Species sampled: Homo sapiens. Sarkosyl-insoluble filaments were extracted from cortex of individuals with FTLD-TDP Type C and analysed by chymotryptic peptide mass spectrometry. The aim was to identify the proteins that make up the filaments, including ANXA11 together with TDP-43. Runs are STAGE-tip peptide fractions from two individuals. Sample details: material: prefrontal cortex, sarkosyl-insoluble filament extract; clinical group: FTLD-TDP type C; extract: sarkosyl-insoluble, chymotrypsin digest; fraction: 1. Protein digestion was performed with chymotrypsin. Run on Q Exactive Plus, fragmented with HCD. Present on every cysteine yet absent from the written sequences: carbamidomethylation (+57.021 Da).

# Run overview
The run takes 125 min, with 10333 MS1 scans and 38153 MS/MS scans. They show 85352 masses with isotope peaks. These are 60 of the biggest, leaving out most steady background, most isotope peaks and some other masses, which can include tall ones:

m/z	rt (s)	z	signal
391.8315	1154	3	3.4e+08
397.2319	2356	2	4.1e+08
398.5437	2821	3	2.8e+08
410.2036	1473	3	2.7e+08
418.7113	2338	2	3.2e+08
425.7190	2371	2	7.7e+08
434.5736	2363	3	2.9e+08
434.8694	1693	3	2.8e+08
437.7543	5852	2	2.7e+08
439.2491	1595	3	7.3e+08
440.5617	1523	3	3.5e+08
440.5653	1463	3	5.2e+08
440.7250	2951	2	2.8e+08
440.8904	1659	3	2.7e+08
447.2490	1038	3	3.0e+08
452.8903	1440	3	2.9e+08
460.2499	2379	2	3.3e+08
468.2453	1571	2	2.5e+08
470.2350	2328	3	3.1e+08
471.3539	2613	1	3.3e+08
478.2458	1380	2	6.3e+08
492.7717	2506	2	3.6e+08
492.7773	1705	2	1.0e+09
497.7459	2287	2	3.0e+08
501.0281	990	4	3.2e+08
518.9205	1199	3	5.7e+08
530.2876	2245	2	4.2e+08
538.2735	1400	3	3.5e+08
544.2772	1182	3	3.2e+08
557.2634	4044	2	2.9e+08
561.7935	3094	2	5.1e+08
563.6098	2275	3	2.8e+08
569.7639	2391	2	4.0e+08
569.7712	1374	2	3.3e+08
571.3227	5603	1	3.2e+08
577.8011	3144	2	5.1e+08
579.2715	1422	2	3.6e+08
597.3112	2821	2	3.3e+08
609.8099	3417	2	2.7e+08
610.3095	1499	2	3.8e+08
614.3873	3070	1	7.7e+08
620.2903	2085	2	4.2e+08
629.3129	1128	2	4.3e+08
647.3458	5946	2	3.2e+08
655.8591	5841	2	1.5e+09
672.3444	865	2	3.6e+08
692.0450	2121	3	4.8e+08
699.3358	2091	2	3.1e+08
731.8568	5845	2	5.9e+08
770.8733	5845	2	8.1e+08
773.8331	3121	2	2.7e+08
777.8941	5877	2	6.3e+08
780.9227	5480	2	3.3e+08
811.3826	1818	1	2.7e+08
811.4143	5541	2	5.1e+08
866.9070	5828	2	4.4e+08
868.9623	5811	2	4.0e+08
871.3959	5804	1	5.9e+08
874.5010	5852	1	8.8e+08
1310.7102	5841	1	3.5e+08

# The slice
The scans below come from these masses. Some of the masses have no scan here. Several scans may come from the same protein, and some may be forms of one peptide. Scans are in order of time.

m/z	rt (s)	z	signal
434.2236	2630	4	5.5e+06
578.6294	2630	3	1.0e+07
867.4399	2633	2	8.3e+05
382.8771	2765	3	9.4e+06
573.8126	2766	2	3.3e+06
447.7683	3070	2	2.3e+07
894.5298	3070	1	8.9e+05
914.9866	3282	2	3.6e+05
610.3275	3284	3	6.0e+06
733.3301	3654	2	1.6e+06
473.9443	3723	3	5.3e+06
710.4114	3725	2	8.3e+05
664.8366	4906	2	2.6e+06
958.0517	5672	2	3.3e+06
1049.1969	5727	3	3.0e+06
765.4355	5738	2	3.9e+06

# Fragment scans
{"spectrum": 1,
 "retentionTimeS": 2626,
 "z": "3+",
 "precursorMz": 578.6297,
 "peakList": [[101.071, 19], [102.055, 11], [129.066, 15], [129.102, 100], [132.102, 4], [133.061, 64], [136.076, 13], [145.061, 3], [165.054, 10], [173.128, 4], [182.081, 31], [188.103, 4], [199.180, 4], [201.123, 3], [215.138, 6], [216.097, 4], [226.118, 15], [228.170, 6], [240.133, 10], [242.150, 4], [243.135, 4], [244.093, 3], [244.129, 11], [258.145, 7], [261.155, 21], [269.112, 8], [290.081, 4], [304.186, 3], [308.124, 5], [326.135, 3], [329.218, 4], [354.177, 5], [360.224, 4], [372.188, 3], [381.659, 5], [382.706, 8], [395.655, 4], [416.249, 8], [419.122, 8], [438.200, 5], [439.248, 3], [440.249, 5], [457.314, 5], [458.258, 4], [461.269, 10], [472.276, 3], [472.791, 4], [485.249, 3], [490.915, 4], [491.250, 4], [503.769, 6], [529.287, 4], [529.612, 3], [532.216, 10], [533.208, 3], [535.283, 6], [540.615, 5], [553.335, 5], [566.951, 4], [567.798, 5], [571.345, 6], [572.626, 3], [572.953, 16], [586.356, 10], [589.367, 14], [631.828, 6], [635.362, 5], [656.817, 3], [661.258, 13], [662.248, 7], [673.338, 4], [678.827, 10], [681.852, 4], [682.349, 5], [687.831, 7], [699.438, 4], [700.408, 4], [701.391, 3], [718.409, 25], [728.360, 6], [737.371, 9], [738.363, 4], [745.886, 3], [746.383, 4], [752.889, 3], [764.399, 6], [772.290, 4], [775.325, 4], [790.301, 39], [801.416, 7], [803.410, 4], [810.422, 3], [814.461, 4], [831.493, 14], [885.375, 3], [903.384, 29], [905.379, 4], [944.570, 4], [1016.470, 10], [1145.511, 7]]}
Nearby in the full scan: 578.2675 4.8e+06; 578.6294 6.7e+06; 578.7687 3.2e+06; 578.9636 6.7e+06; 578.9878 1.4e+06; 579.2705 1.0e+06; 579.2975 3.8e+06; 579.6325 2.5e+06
Assigned peaks:
133.061: y1
261.155: y2
360.224: y3
461.269: y4
589.367: y5
718.409: y6
831.493: y7
416.249: y7++
944.570: y8
472.791: y8++
681.852: y11++
803.410: y13++
129.066: b2
244.093: b3
372.188: b4
532.216: b5
661.258: b6
790.301: b7
395.655: b7++
903.384: b8
1016.470: b9
1145.511: b10
687.831: b12++
737.371: b13++
801.416: b14++
244.129: y2-NH3
814.461: y7-NH3
673.338: y11-NH3++
354.177: b4-H2O
772.290: b7-H2O
885.375: b8-H2O
678.827: b12-H2O++
728.360: b13-H2O++
101.071: a2
216.097: a3
572.626: precursor-H2O+++
572.953: precursor-NH3+++
173.128: internal TV-CO
201.123: internal TV
215.138: internal EL-CO
228.170: internal VK
240.133: internal EK-H2O
243.135: internal EL
258.145: internal EK
290.081: internal CE
329.218: internal KTV
419.122: internal CEE
457.314: internal KTVK
458.258: internal EKTV
472.276: internal LEKT
102.055: imm(E)
682.349: y11++ iso1
Suggested sequence: GADKCEELLEKTVKN
Estimated confidence: 0.99

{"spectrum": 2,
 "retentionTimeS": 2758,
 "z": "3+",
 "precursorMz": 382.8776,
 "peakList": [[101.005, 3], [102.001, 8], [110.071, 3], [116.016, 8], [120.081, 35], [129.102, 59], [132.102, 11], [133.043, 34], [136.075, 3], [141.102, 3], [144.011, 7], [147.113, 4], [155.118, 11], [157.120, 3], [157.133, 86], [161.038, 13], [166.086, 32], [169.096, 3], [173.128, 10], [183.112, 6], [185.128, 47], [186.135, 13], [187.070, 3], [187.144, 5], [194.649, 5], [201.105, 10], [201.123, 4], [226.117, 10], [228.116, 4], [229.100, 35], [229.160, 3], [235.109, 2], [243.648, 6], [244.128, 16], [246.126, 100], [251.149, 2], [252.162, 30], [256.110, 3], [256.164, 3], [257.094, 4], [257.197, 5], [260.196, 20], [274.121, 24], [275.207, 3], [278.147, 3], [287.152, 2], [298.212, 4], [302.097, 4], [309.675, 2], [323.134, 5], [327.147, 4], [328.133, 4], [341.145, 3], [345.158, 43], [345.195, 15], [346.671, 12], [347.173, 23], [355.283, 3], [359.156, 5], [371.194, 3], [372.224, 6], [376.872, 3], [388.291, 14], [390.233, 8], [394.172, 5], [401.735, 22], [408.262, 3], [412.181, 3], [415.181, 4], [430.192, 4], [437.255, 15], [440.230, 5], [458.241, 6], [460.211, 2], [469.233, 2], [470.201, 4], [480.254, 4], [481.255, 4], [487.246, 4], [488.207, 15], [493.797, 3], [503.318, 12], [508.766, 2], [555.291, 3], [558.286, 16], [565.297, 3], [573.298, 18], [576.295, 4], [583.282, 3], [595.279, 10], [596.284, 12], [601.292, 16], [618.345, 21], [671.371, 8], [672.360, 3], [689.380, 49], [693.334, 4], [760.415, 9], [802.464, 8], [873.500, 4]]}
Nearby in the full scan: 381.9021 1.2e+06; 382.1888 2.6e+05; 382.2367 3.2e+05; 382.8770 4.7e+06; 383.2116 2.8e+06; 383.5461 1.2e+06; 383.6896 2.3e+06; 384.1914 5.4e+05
Assigned peaks:
132.102: y1
260.196: y2
388.291: y3
194.649: y3++
503.318: y4
252.162: y4++
618.345: y5
309.675: y5++
689.380: y6
345.195: y6++
802.464: y7
401.735: y7++
873.500: y8
437.255: y8++
493.797: y9++
274.121: b2
345.158: b3
458.241: b4
186.135: y3-NH3++
243.648: y4-NH3++
671.371: y6-H2O
672.360: y6-NH3
256.110: b2-H2O
327.147: b3-H2O
440.230: b4-H2O
133.043: a1
246.126: a2
376.872: precursor-H2O+++
157.133: internal LA-CO
185.128: internal LA
187.070: internal AD
244.128: internal DK
256.164: internal ALA
257.197: internal KK
298.212: internal LAL
302.097: internal ADD
359.156: internal DDK
371.194: internal ALAD
372.224: internal DKK
415.181: internal LADD
430.192: internal ADDK
487.246: internal DDKK
Suggested sequence: CLALADDKKL
Estimated confidence: 0.99

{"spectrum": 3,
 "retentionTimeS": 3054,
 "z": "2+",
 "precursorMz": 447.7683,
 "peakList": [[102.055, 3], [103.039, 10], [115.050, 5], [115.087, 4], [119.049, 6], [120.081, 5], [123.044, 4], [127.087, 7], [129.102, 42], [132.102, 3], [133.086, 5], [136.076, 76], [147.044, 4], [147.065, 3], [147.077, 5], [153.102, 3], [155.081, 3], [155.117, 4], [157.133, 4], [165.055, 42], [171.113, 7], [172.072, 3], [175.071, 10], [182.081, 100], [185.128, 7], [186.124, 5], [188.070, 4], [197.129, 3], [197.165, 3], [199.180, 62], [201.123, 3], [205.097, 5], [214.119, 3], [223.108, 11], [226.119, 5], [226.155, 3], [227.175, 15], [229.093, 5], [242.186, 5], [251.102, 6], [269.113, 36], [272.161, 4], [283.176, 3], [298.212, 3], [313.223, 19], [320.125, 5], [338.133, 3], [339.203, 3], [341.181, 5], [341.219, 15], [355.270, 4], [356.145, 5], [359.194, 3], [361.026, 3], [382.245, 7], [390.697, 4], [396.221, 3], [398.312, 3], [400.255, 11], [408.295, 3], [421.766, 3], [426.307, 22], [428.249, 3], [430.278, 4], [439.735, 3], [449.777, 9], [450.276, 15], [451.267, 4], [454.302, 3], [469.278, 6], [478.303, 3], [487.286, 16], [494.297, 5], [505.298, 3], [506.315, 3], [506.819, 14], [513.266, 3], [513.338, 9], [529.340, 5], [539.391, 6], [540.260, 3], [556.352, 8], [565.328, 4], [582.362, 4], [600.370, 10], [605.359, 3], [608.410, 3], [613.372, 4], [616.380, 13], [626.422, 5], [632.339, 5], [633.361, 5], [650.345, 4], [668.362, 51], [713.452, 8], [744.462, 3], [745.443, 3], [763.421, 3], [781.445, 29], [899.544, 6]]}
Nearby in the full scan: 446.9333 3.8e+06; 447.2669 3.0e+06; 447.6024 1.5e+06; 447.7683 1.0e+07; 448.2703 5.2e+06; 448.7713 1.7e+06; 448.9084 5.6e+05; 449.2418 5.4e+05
Assigned peaks:
182.081: y1
269.113: y2
356.145: y3
668.362: y6
781.445: y7
227.175: b2
355.270: b3
426.307: b4
539.391: b5
626.422: b6
713.452: b7
251.102: y2-H2O
338.133: y3-H2O
650.345: y6-H2O
408.295: b4-H2O
608.410: b6-H2O
199.180: a2
398.312: a4
147.077: internal SS-CO
157.133: internal AI-CO
175.071: internal SS
185.128: internal AI
201.123: internal IS
242.186: internal LK
272.161: internal AIS
313.223: internal LKA
359.194: internal AISS
400.255: internal KAIS
136.076: imm(Y)
Suggested sequence: ILKAISSY
Estimated confidence: 0.99

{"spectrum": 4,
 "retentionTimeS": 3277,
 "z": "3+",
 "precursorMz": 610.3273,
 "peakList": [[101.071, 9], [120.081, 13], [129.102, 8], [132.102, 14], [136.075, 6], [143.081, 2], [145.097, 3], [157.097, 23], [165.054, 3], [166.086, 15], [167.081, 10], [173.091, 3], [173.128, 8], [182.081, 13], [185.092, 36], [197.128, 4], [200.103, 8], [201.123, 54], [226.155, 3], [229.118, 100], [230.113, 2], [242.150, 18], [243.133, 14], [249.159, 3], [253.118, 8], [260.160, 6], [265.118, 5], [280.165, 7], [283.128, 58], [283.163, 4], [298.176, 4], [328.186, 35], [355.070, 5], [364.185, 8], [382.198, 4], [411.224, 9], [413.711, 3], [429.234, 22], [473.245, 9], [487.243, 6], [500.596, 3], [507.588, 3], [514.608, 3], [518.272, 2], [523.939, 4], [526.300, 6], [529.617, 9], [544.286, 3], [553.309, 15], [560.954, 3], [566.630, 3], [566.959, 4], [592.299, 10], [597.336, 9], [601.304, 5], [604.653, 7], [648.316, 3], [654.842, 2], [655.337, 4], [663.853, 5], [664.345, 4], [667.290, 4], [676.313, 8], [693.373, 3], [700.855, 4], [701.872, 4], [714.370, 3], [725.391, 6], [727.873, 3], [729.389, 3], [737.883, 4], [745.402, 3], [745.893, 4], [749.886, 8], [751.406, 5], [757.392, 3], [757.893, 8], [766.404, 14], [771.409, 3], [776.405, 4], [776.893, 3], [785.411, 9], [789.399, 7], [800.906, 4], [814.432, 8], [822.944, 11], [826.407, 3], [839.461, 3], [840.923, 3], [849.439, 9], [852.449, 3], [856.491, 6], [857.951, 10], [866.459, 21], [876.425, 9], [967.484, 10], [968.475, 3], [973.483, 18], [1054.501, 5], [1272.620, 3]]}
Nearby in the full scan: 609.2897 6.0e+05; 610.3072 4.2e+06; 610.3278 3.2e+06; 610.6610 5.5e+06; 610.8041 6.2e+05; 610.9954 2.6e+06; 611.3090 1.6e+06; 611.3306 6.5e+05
Assigned peaks:
132.102: y1
260.160: y2
856.491: y8
737.883: y14++
766.404: y15++
822.944: y16++
866.459: y17++
185.092: b2
298.176: b3
328.186: b7++
826.407: b9
413.711: b9++
973.483: b10
487.243: b10++
663.853: b13++
714.370: b14++
749.886: b15++
785.411: b16++
849.439: b17++
242.150: y2-H2O
243.133: y2-NH3
839.461: y8-NH3
729.389: y14-NH3++
757.392: y15-H2O++
757.893: y15-NH3++
814.432: y16-NH3++
857.951: y17-NH3++
167.081: b2-H2O
280.165: b3-H2O
654.842: b13-H2O++
655.337: b13-NH3++
776.405: b16-H2O++
776.893: b16-NH3++
840.923: b17-NH3++
157.097: a2
604.653: precursor-NH3+++
526.300: internal PKQTA
597.336: internal PKQTAA
101.071: imm(Q)
120.081: imm(F)
Suggested sequence: PSIGSGRNGFPKQTAAQL
Estimated confidence: 0.99

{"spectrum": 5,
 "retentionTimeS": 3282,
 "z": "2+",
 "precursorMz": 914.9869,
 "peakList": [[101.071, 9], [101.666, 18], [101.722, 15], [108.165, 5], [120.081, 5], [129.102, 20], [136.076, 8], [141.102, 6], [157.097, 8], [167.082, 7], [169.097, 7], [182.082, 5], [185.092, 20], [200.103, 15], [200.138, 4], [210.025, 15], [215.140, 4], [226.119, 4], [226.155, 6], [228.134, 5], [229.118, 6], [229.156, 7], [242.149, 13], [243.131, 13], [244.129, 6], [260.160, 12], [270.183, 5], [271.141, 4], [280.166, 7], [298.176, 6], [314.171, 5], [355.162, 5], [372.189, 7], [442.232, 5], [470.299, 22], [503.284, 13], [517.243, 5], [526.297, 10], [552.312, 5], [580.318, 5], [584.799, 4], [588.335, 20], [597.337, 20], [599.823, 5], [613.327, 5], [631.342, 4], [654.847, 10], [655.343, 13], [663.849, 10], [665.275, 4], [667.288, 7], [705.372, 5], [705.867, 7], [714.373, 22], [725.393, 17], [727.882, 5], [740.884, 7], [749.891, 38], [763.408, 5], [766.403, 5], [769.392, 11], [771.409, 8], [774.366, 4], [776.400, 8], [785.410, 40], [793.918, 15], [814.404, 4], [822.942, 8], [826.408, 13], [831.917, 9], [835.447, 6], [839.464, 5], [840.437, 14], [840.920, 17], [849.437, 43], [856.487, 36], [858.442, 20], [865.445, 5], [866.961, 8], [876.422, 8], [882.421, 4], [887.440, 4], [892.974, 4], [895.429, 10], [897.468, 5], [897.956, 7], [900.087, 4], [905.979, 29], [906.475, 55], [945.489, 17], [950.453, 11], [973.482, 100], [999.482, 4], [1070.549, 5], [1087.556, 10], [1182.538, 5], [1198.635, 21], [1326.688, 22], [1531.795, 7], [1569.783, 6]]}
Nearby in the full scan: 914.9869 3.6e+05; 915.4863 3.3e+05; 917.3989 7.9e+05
The same neutral mass as scan 4, in a different charge state and at about the same time. The peaks in common include that scan's b14++, b15++, b16++, b17++, y2, y8, y15++ and y16++.
Assigned peaks:
260.160: y2
503.284: y5
631.342: y6
856.487: y8
1531.795: y15
766.403: y15++
822.942: y16++
185.092: b2
298.176: b3
442.232: b5
655.343: b7
769.392: b8
826.408: b9
973.482: b10
1070.549: b11
1198.635: b12
599.823: b12++
1326.688: b13
663.849: b13++
714.373: b14++
749.891: b15++
785.410: b16++
849.437: b17++
242.149: y2-H2O
243.131: y2-NH3
314.171: y3-NH3
613.327: y6-H2O
839.464: y8-NH3
167.082: b2-H2O
280.166: b3-H2O
654.847: b13-H2O++
705.372: b14-H2O++
705.867: b14-NH3++
740.884: b15-H2O++
776.400: b16-H2O++
840.437: b17-H2O++
840.920: b17-NH3++
157.097: a2
270.183: a3
945.489: a10
905.979: precursor-H2O++
906.475: precursor-NH3++
200.103: internal AQ
226.119: internal TAA-H2O
226.155: internal PK
244.129: internal TAA
271.141: internal AAQ
372.189: internal QTAA
526.297: internal PKQTA
597.337: internal PKQTAA
101.071: imm(Q)
120.081: imm(F)
Suggested sequence: PSIGSGRNGFPKQTAAQL
Estimated confidence: 0.99

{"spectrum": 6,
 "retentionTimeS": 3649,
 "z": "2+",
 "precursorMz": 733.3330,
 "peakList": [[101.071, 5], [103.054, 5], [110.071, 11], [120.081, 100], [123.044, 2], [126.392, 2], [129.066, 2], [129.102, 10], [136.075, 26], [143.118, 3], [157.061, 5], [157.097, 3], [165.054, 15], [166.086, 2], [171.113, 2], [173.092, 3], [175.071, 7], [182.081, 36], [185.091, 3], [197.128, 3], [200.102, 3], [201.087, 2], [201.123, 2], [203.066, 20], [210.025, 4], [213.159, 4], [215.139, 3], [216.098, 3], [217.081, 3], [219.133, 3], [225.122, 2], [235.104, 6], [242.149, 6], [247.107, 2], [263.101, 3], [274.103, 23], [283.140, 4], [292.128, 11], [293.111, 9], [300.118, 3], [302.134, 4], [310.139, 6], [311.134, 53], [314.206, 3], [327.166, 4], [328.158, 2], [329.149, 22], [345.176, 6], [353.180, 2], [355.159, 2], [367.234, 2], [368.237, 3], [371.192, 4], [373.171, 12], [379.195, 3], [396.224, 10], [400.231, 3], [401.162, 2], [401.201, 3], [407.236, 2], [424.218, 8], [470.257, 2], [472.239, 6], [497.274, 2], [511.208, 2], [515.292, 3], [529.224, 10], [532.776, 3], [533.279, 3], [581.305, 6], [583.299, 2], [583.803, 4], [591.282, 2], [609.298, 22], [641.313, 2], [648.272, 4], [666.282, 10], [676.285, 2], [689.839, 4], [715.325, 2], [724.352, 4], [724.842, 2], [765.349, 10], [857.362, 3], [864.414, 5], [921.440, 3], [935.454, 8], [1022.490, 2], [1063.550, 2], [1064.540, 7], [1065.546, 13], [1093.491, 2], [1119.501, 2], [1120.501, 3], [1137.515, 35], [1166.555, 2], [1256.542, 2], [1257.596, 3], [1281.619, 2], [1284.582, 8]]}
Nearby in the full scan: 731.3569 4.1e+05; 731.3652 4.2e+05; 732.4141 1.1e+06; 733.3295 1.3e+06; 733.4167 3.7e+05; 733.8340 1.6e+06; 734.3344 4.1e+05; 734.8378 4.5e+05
Assigned peaks:
182.081: y1
329.149: y2
857.362: y7
1093.491: y9
203.066: b2
274.103: b3
373.171: b4
472.239: b5
609.298: b6
921.440: b9
1022.490: b10
1137.515: b11
1284.582: b12
355.159: b4-H2O
591.282: b6-H2O
1119.501: b11-H2O
175.071: a2
345.176: a4
581.305: a6
143.118: internal AV-CO
171.113: internal AV
216.098: internal TN
217.081: internal TD
263.101: internal DF
529.224: internal PTNTD
110.071: imm(H)
120.081: imm(F)
136.075: imm(Y)
1120.501: b11-H2O iso1
Suggested sequence: SDAVVHPTNTDFY
Estimated confidence: 0.99

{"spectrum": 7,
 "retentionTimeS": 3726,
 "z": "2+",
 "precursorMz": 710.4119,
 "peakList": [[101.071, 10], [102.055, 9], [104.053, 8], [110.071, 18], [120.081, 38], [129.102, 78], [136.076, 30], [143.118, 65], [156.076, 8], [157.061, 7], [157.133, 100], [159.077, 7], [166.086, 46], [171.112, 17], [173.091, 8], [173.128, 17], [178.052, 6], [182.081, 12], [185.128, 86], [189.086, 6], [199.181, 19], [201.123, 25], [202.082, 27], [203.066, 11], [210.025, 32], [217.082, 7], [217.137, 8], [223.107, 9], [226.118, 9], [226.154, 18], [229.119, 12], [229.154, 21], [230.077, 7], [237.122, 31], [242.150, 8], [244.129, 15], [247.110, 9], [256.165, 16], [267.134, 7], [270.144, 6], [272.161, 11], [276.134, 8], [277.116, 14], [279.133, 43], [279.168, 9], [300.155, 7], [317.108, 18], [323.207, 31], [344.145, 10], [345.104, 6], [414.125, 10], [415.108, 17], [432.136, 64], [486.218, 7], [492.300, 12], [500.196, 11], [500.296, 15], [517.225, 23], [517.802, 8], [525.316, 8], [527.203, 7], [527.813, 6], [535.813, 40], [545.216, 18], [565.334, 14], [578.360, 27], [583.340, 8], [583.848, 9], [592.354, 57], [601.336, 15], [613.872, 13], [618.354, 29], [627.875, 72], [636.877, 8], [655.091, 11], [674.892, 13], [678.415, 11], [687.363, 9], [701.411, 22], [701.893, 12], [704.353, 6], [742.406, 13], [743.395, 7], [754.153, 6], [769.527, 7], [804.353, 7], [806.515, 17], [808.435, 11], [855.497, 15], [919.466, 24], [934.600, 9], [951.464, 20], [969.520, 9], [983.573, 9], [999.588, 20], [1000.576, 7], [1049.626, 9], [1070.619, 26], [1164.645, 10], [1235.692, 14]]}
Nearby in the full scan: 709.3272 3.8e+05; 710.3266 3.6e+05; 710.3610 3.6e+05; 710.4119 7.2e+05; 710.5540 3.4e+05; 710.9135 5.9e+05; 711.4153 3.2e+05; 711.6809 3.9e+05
Assigned peaks:
166.086: y1
237.122: y2
565.334: y5
678.415: y6
806.515: y7
934.600: y8
1049.626: y9
525.316: y9++
1164.645: y10
1235.692: y11
618.354: y11++
674.892: y12++
185.128: b2
256.165: b3
486.218: b5
742.406: b7
855.497: b8
983.573: b9
492.300: b9++
1070.619: b10
535.813: b10++
592.354: b11++
627.875: b12++
583.340: b11-H2O++
583.848: b11-NH3++
157.133: a2
701.411: precursor-H2O++
701.893: precursor-NH3++
173.128: internal SI-CO
201.123: internal SI
244.129: internal DK
272.161: internal SIA
300.155: internal LAD
120.081: imm(F)
Suggested sequence: ALADDKKLKSIAF
Estimated confidence: 0.99

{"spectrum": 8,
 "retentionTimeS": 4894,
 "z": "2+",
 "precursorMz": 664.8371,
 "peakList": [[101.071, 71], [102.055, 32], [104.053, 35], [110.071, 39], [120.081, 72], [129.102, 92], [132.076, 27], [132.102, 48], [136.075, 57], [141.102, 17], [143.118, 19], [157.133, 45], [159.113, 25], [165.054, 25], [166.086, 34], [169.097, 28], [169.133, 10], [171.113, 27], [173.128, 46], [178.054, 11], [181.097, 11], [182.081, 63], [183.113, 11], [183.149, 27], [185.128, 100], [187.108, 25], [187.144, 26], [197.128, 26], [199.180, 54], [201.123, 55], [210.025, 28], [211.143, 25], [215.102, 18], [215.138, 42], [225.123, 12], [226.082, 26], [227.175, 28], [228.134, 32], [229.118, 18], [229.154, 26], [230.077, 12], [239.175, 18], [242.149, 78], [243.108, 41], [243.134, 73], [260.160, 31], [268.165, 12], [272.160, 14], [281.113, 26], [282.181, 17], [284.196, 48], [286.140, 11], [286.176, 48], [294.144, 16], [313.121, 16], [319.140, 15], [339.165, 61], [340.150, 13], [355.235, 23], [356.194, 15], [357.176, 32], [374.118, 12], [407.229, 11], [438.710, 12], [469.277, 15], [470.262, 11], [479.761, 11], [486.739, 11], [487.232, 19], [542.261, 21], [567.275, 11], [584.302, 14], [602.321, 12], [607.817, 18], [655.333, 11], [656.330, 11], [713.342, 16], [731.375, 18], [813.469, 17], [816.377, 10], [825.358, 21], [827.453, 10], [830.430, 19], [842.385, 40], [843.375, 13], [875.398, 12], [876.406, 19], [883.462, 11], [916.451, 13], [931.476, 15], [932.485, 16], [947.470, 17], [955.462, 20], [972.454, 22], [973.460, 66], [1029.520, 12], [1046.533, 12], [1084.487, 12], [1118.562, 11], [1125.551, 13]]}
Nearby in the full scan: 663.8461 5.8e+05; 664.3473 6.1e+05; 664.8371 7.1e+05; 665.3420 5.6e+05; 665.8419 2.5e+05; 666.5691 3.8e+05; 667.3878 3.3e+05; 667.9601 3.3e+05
Assigned peaks:
132.102: y1
260.160: y2
185.128: b2
284.196: b3
355.235: b4
469.277: b5
584.302: b6
713.342: b7
842.385: b8
955.462: b9
242.149: y2-H2O
243.134: y2-NH3
356.194: y3-H2O
357.176: y3-NH3
470.262: y4-NH3
843.375: y7-NH3
567.275: b6-NH3
825.358: b8-NH3
157.133: a2
656.330: precursor-NH3++
374.118: internal DEE
101.071: imm(Q)
102.055: imm(E)
Suggested sequence: LAVANDEELNQL
Estimated confidence: 0.99

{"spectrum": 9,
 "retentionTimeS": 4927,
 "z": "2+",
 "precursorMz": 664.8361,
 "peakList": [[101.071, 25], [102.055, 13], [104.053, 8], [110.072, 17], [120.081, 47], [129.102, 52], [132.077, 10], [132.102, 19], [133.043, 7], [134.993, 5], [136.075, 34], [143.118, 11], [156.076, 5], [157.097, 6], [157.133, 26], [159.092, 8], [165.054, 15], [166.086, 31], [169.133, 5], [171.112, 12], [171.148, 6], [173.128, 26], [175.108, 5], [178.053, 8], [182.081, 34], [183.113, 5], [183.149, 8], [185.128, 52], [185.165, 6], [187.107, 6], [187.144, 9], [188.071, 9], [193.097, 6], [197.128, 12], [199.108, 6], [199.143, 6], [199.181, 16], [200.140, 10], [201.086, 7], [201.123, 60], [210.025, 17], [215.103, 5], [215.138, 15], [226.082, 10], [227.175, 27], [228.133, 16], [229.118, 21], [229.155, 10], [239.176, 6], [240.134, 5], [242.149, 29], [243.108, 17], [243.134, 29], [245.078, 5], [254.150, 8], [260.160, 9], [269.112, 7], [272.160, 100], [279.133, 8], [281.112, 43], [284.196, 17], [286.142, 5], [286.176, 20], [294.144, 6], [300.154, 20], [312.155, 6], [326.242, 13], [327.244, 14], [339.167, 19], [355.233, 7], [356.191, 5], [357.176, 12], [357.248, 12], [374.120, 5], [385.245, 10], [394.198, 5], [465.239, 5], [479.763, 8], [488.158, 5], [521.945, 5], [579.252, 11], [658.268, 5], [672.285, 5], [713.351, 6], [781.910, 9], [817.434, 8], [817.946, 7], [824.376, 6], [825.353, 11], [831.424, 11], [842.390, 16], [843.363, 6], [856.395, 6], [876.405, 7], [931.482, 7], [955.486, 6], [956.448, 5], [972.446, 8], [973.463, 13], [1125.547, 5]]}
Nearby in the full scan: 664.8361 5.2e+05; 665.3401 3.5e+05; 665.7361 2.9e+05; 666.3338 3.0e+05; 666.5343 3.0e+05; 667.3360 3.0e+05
Same precursor as scan 8. Shared peaks include that scan's b2, b3, b4, b7, b8, y1 and y2.
Assigned peaks:
132.102: y1
260.160: y2
185.128: b2
284.196: b3
355.233: b4
713.351: b7
842.390: b8
242.149: y2-H2O
243.134: y2-NH3
356.191: y3-H2O
357.176: y3-NH3
824.376: b8-H2O
157.133: a2
101.071: imm(Q)
102.055: imm(E)
Suggested sequence: LAVANDEELNQL
Estimated confidence: 0.99

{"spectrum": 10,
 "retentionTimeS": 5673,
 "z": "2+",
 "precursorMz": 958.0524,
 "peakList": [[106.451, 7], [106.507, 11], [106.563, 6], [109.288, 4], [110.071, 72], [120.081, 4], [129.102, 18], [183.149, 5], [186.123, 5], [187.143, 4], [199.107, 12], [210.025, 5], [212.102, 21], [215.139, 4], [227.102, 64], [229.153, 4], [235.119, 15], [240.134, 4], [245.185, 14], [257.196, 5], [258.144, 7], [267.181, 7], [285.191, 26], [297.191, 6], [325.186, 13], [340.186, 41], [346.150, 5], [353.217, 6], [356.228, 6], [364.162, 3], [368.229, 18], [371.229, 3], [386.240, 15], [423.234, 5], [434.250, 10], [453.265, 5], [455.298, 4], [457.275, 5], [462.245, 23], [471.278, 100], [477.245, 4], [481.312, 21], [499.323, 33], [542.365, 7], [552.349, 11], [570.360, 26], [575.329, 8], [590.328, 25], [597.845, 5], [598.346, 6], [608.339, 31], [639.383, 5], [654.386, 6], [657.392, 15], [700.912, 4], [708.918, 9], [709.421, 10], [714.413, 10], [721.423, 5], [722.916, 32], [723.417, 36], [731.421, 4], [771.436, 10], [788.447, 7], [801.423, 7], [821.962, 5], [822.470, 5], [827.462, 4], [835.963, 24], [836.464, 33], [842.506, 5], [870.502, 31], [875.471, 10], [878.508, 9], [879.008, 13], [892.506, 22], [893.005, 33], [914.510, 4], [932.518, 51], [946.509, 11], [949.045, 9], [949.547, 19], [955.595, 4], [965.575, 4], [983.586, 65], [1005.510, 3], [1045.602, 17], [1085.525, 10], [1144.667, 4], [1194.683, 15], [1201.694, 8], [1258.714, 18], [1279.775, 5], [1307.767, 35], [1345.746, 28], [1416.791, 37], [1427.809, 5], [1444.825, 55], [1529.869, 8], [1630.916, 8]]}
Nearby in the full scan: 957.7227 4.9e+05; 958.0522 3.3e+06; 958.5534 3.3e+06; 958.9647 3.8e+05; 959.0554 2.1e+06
Assigned peaks:
245.185: y2
471.278: y4
608.339: y5
721.423: y6
932.518: y8
1045.602: y9
1144.667: y10
1201.694: y11
1258.714: y12
1345.746: y13
1416.791: y14
1529.869: y15
1630.916: y16
186.123: b2
285.191: b3
386.240: b4
499.323: b5
570.360: b6
657.392: b7
714.413: b8
771.436: b9
870.502: b10
983.586: b11
1194.683: b13
597.845: b13++
1307.767: b14
654.386: b14++
1444.825: b15
722.916: b15++
835.963: b17++
892.506: b18++
453.265: y4-H2O
590.328: y5-H2O
914.510: y8-H2O
267.181: b3-H2O
368.229: b4-H2O
481.312: b5-H2O
552.349: b6-H2O
639.383: b7-H2O
965.575: b11-H2O
1427.809: b15-NH3
257.196: a3
542.365: a6
842.506: a10
955.595: a11
1279.775: a14
949.045: precursor-H2O++
949.547: precursor-NH3++
187.143: internal TI-CO
199.107: internal PE-CO
212.102: internal PN
215.139: internal TI
227.102: internal PE
235.119: internal HP
240.134: internal GVT-H2O
258.144: internal GVT
325.186: internal LPN
340.186: internal PEL
346.150: internal HPE-H2O
364.162: internal HPE
371.229: internal GVTI
462.245: internal PNIH
477.245: internal IHPE
110.071: imm(H)
598.346: b13++ iso1
723.417: b15++ iso1
836.464: b17++ iso1
893.005: b18++ iso1
Suggested sequence: KGVTIASGGVLPNIHPELL
Estimated confidence: 0.99

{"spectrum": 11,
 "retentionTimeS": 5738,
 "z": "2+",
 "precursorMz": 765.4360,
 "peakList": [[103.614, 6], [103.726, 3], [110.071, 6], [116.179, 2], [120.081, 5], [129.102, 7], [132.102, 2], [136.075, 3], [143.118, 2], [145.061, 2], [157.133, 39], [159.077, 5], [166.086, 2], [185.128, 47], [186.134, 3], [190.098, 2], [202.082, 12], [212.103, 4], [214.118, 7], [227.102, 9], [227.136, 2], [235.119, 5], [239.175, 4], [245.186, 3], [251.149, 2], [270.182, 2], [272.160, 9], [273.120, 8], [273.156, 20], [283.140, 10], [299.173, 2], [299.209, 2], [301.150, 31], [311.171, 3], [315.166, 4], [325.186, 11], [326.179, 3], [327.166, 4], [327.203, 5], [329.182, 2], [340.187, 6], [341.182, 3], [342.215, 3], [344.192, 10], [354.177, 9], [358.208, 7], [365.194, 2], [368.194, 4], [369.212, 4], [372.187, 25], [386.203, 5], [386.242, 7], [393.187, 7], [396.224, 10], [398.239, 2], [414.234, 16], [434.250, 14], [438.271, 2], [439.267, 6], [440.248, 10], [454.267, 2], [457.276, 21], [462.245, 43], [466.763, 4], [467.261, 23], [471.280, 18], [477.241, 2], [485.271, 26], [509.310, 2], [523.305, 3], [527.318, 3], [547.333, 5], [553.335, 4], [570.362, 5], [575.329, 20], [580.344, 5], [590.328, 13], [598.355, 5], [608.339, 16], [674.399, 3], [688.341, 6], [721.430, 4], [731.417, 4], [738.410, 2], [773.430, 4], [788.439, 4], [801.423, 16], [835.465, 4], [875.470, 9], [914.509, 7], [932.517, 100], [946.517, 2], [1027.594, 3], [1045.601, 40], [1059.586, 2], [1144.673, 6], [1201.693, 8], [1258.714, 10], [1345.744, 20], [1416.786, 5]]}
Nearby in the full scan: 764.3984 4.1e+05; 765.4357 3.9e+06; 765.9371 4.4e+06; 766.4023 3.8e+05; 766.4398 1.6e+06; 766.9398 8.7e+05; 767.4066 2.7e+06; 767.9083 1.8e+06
Compared with scan 10, the neutral mass is about 385.23 Da lighter. The peaks in common include scan 10's y6, y8, y9, y10, y11, y12, y13 and y14. Shifted by that mass: that scan's b6 to 185.128 (b2 here), b7 to 272.160 (b3 here), b8 to 329.182 (b4 here), b9 to 386.203 (b5 here), b10 to 485.271 (b6 here).
Assigned peaks:
132.102: y1
245.186: y2
471.280: y4
608.339: y5
721.430: y6
835.465: y7
932.517: y8
466.763: y8++
1045.601: y9
523.305: y9++
1144.673: y10
1201.693: y11
1258.714: y12
1345.744: y13
1416.786: y14
185.128: b2
272.160: b3
329.182: b4
386.203: b5
485.271: b6
598.355: b7
1059.586: b11
590.328: y5-H2O
914.509: y8-H2O
1027.594: y9-H2O
311.171: b4-H2O
368.194: b5-H2O
467.261: b6-H2O
580.344: b7-H2O
157.133: a2
358.208: a5
457.276: a6
570.362: a7
145.061: internal SG
159.077: internal AS
202.082: internal SGG
212.103: internal PN
214.118: internal GGV
227.102: internal PE
235.119: internal HP
251.149: internal IH
270.182: internal GVL
273.120: internal ASGG
301.150: internal SGGV
325.186: internal LPN
327.203: internal GGVL
340.187: internal PEL
365.194: internal NIH
438.271: internal LPNI
462.245: internal PNIH
688.341: internal PNIHPE
110.071: imm(H)
Suggested sequence: IASGGVLPNIHPELL
Estimated confidence: 0.99

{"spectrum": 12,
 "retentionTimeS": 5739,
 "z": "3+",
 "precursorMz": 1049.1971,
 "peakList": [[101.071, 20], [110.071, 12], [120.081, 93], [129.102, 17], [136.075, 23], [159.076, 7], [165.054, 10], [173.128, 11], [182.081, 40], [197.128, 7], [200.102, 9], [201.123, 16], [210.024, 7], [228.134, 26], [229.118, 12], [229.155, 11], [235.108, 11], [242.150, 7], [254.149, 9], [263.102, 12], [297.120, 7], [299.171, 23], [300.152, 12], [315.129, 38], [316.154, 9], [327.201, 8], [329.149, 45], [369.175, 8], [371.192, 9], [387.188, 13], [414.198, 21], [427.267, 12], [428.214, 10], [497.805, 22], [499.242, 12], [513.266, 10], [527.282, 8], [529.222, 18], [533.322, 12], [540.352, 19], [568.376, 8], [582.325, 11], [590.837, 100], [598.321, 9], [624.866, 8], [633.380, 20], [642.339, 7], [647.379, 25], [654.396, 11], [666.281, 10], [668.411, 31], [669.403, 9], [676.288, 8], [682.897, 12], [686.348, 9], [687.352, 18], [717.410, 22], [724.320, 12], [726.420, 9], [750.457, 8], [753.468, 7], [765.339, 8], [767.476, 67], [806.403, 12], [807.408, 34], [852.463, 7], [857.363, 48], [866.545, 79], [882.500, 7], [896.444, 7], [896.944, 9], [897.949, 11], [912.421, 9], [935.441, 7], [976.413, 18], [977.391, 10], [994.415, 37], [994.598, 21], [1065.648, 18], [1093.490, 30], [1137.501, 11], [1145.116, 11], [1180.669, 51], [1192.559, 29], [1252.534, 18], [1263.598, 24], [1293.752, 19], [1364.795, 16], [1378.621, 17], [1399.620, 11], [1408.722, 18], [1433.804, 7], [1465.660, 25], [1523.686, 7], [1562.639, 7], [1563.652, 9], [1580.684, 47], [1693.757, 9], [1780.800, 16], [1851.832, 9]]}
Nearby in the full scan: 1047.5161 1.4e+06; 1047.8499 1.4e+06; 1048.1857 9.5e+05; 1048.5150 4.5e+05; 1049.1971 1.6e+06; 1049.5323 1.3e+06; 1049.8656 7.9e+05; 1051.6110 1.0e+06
Assigned peaks:
182.081: y1
329.149: y2
857.363: y7
994.415: y8
1093.490: y9
1192.559: y10
1263.598: y11
1378.621: y12
1465.660: y13
1580.684: y14
1693.757: y15
1780.800: y16
1851.832: y17
299.171: b3
427.267: b4
540.352: b5
668.411: b6
767.476: b7
866.545: b8
994.598: b9
497.805: b9++
1065.648: b10
533.322: b10++
1180.669: b11
590.837: b11++
1293.752: b12
647.379: b12++
1364.795: b13
682.897: b13++
726.420: b14++
1408.722: b27++
976.413: y8-H2O
977.391: y8-NH3
724.320: y13-H2O++
1563.652: y14-NH3
750.457: b7-NH3
582.325: b11-NH3++
1433.804: b14-H2O
717.410: b14-H2O++
159.076: internal AS
173.128: internal SI-CO
200.102: internal QA
201.123: internal SI
228.134: internal QV
229.118: internal DI
235.108: internal DF-CO
242.150: internal LQ
263.102: internal DF
315.129: internal QAD
327.201: internal QVV
371.192: internal ADIA
387.188: internal DIAS
414.198: internal VQAD
428.214: internal QADI
529.222: internal PTNTD
676.288: internal PTNTDF
101.071: imm(Q)
110.071: imm(H)
120.081: imm(F)
136.075: imm(Y)
Suggested sequence: LGQKLQVVQADIASIDSDAVVHPTNTDFY isolated at M+1
Estimated confidence: 0.99

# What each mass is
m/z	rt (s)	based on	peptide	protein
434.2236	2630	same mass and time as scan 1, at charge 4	GADKCEELLEKTVKN	MACROH2A1
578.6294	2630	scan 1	GADKCEELLEKTVKN	MACROH2A1
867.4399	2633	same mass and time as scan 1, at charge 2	GADKCEELLEKTVKN	MACROH2A1
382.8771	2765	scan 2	CLALADDKKL	MACROH2A1
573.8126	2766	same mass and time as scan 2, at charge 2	CLALADDKKL	MACROH2A1
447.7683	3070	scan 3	ILKAISSY	MACROH2A1
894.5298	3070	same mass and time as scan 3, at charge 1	ILKAISSY	MACROH2A1
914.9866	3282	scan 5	PSIGSGRNGFPKQTAAQL	MACROH2A1
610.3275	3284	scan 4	PSIGSGRNGFPKQTAAQL	MACROH2A1
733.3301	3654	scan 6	SDAVVHPTNTDFY	MACROH2A1
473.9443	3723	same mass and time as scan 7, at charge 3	ALADDKKLKSIAF	MACROH2A1
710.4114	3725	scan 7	ALADDKKLKSIAF	MACROH2A1
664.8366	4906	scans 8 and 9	LAVANDEELNQL	MACROH2A1 (or a close relative)
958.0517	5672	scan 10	KGVTIASGGVLPNIHPELL	MACROH2A1
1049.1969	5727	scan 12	LGQKLQVVQADIASIDSDAVVHPTNTDFY isolated at M+1	MACROH2A1
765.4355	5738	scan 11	IASGGVLPNIHPELL	MACROH2A1

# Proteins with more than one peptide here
- Scans 1, 2, 3, 4, 5, 6, 7, 8, 9, 10, 11 and 12: 10 peptides of Core histone macro-H2A.1 (MACROH2A1, O75367). These scans cover residues 83-94, 96-114, 193-221 and 279-334 of its 369 residues. 1 of the peptides could also come from a close relative.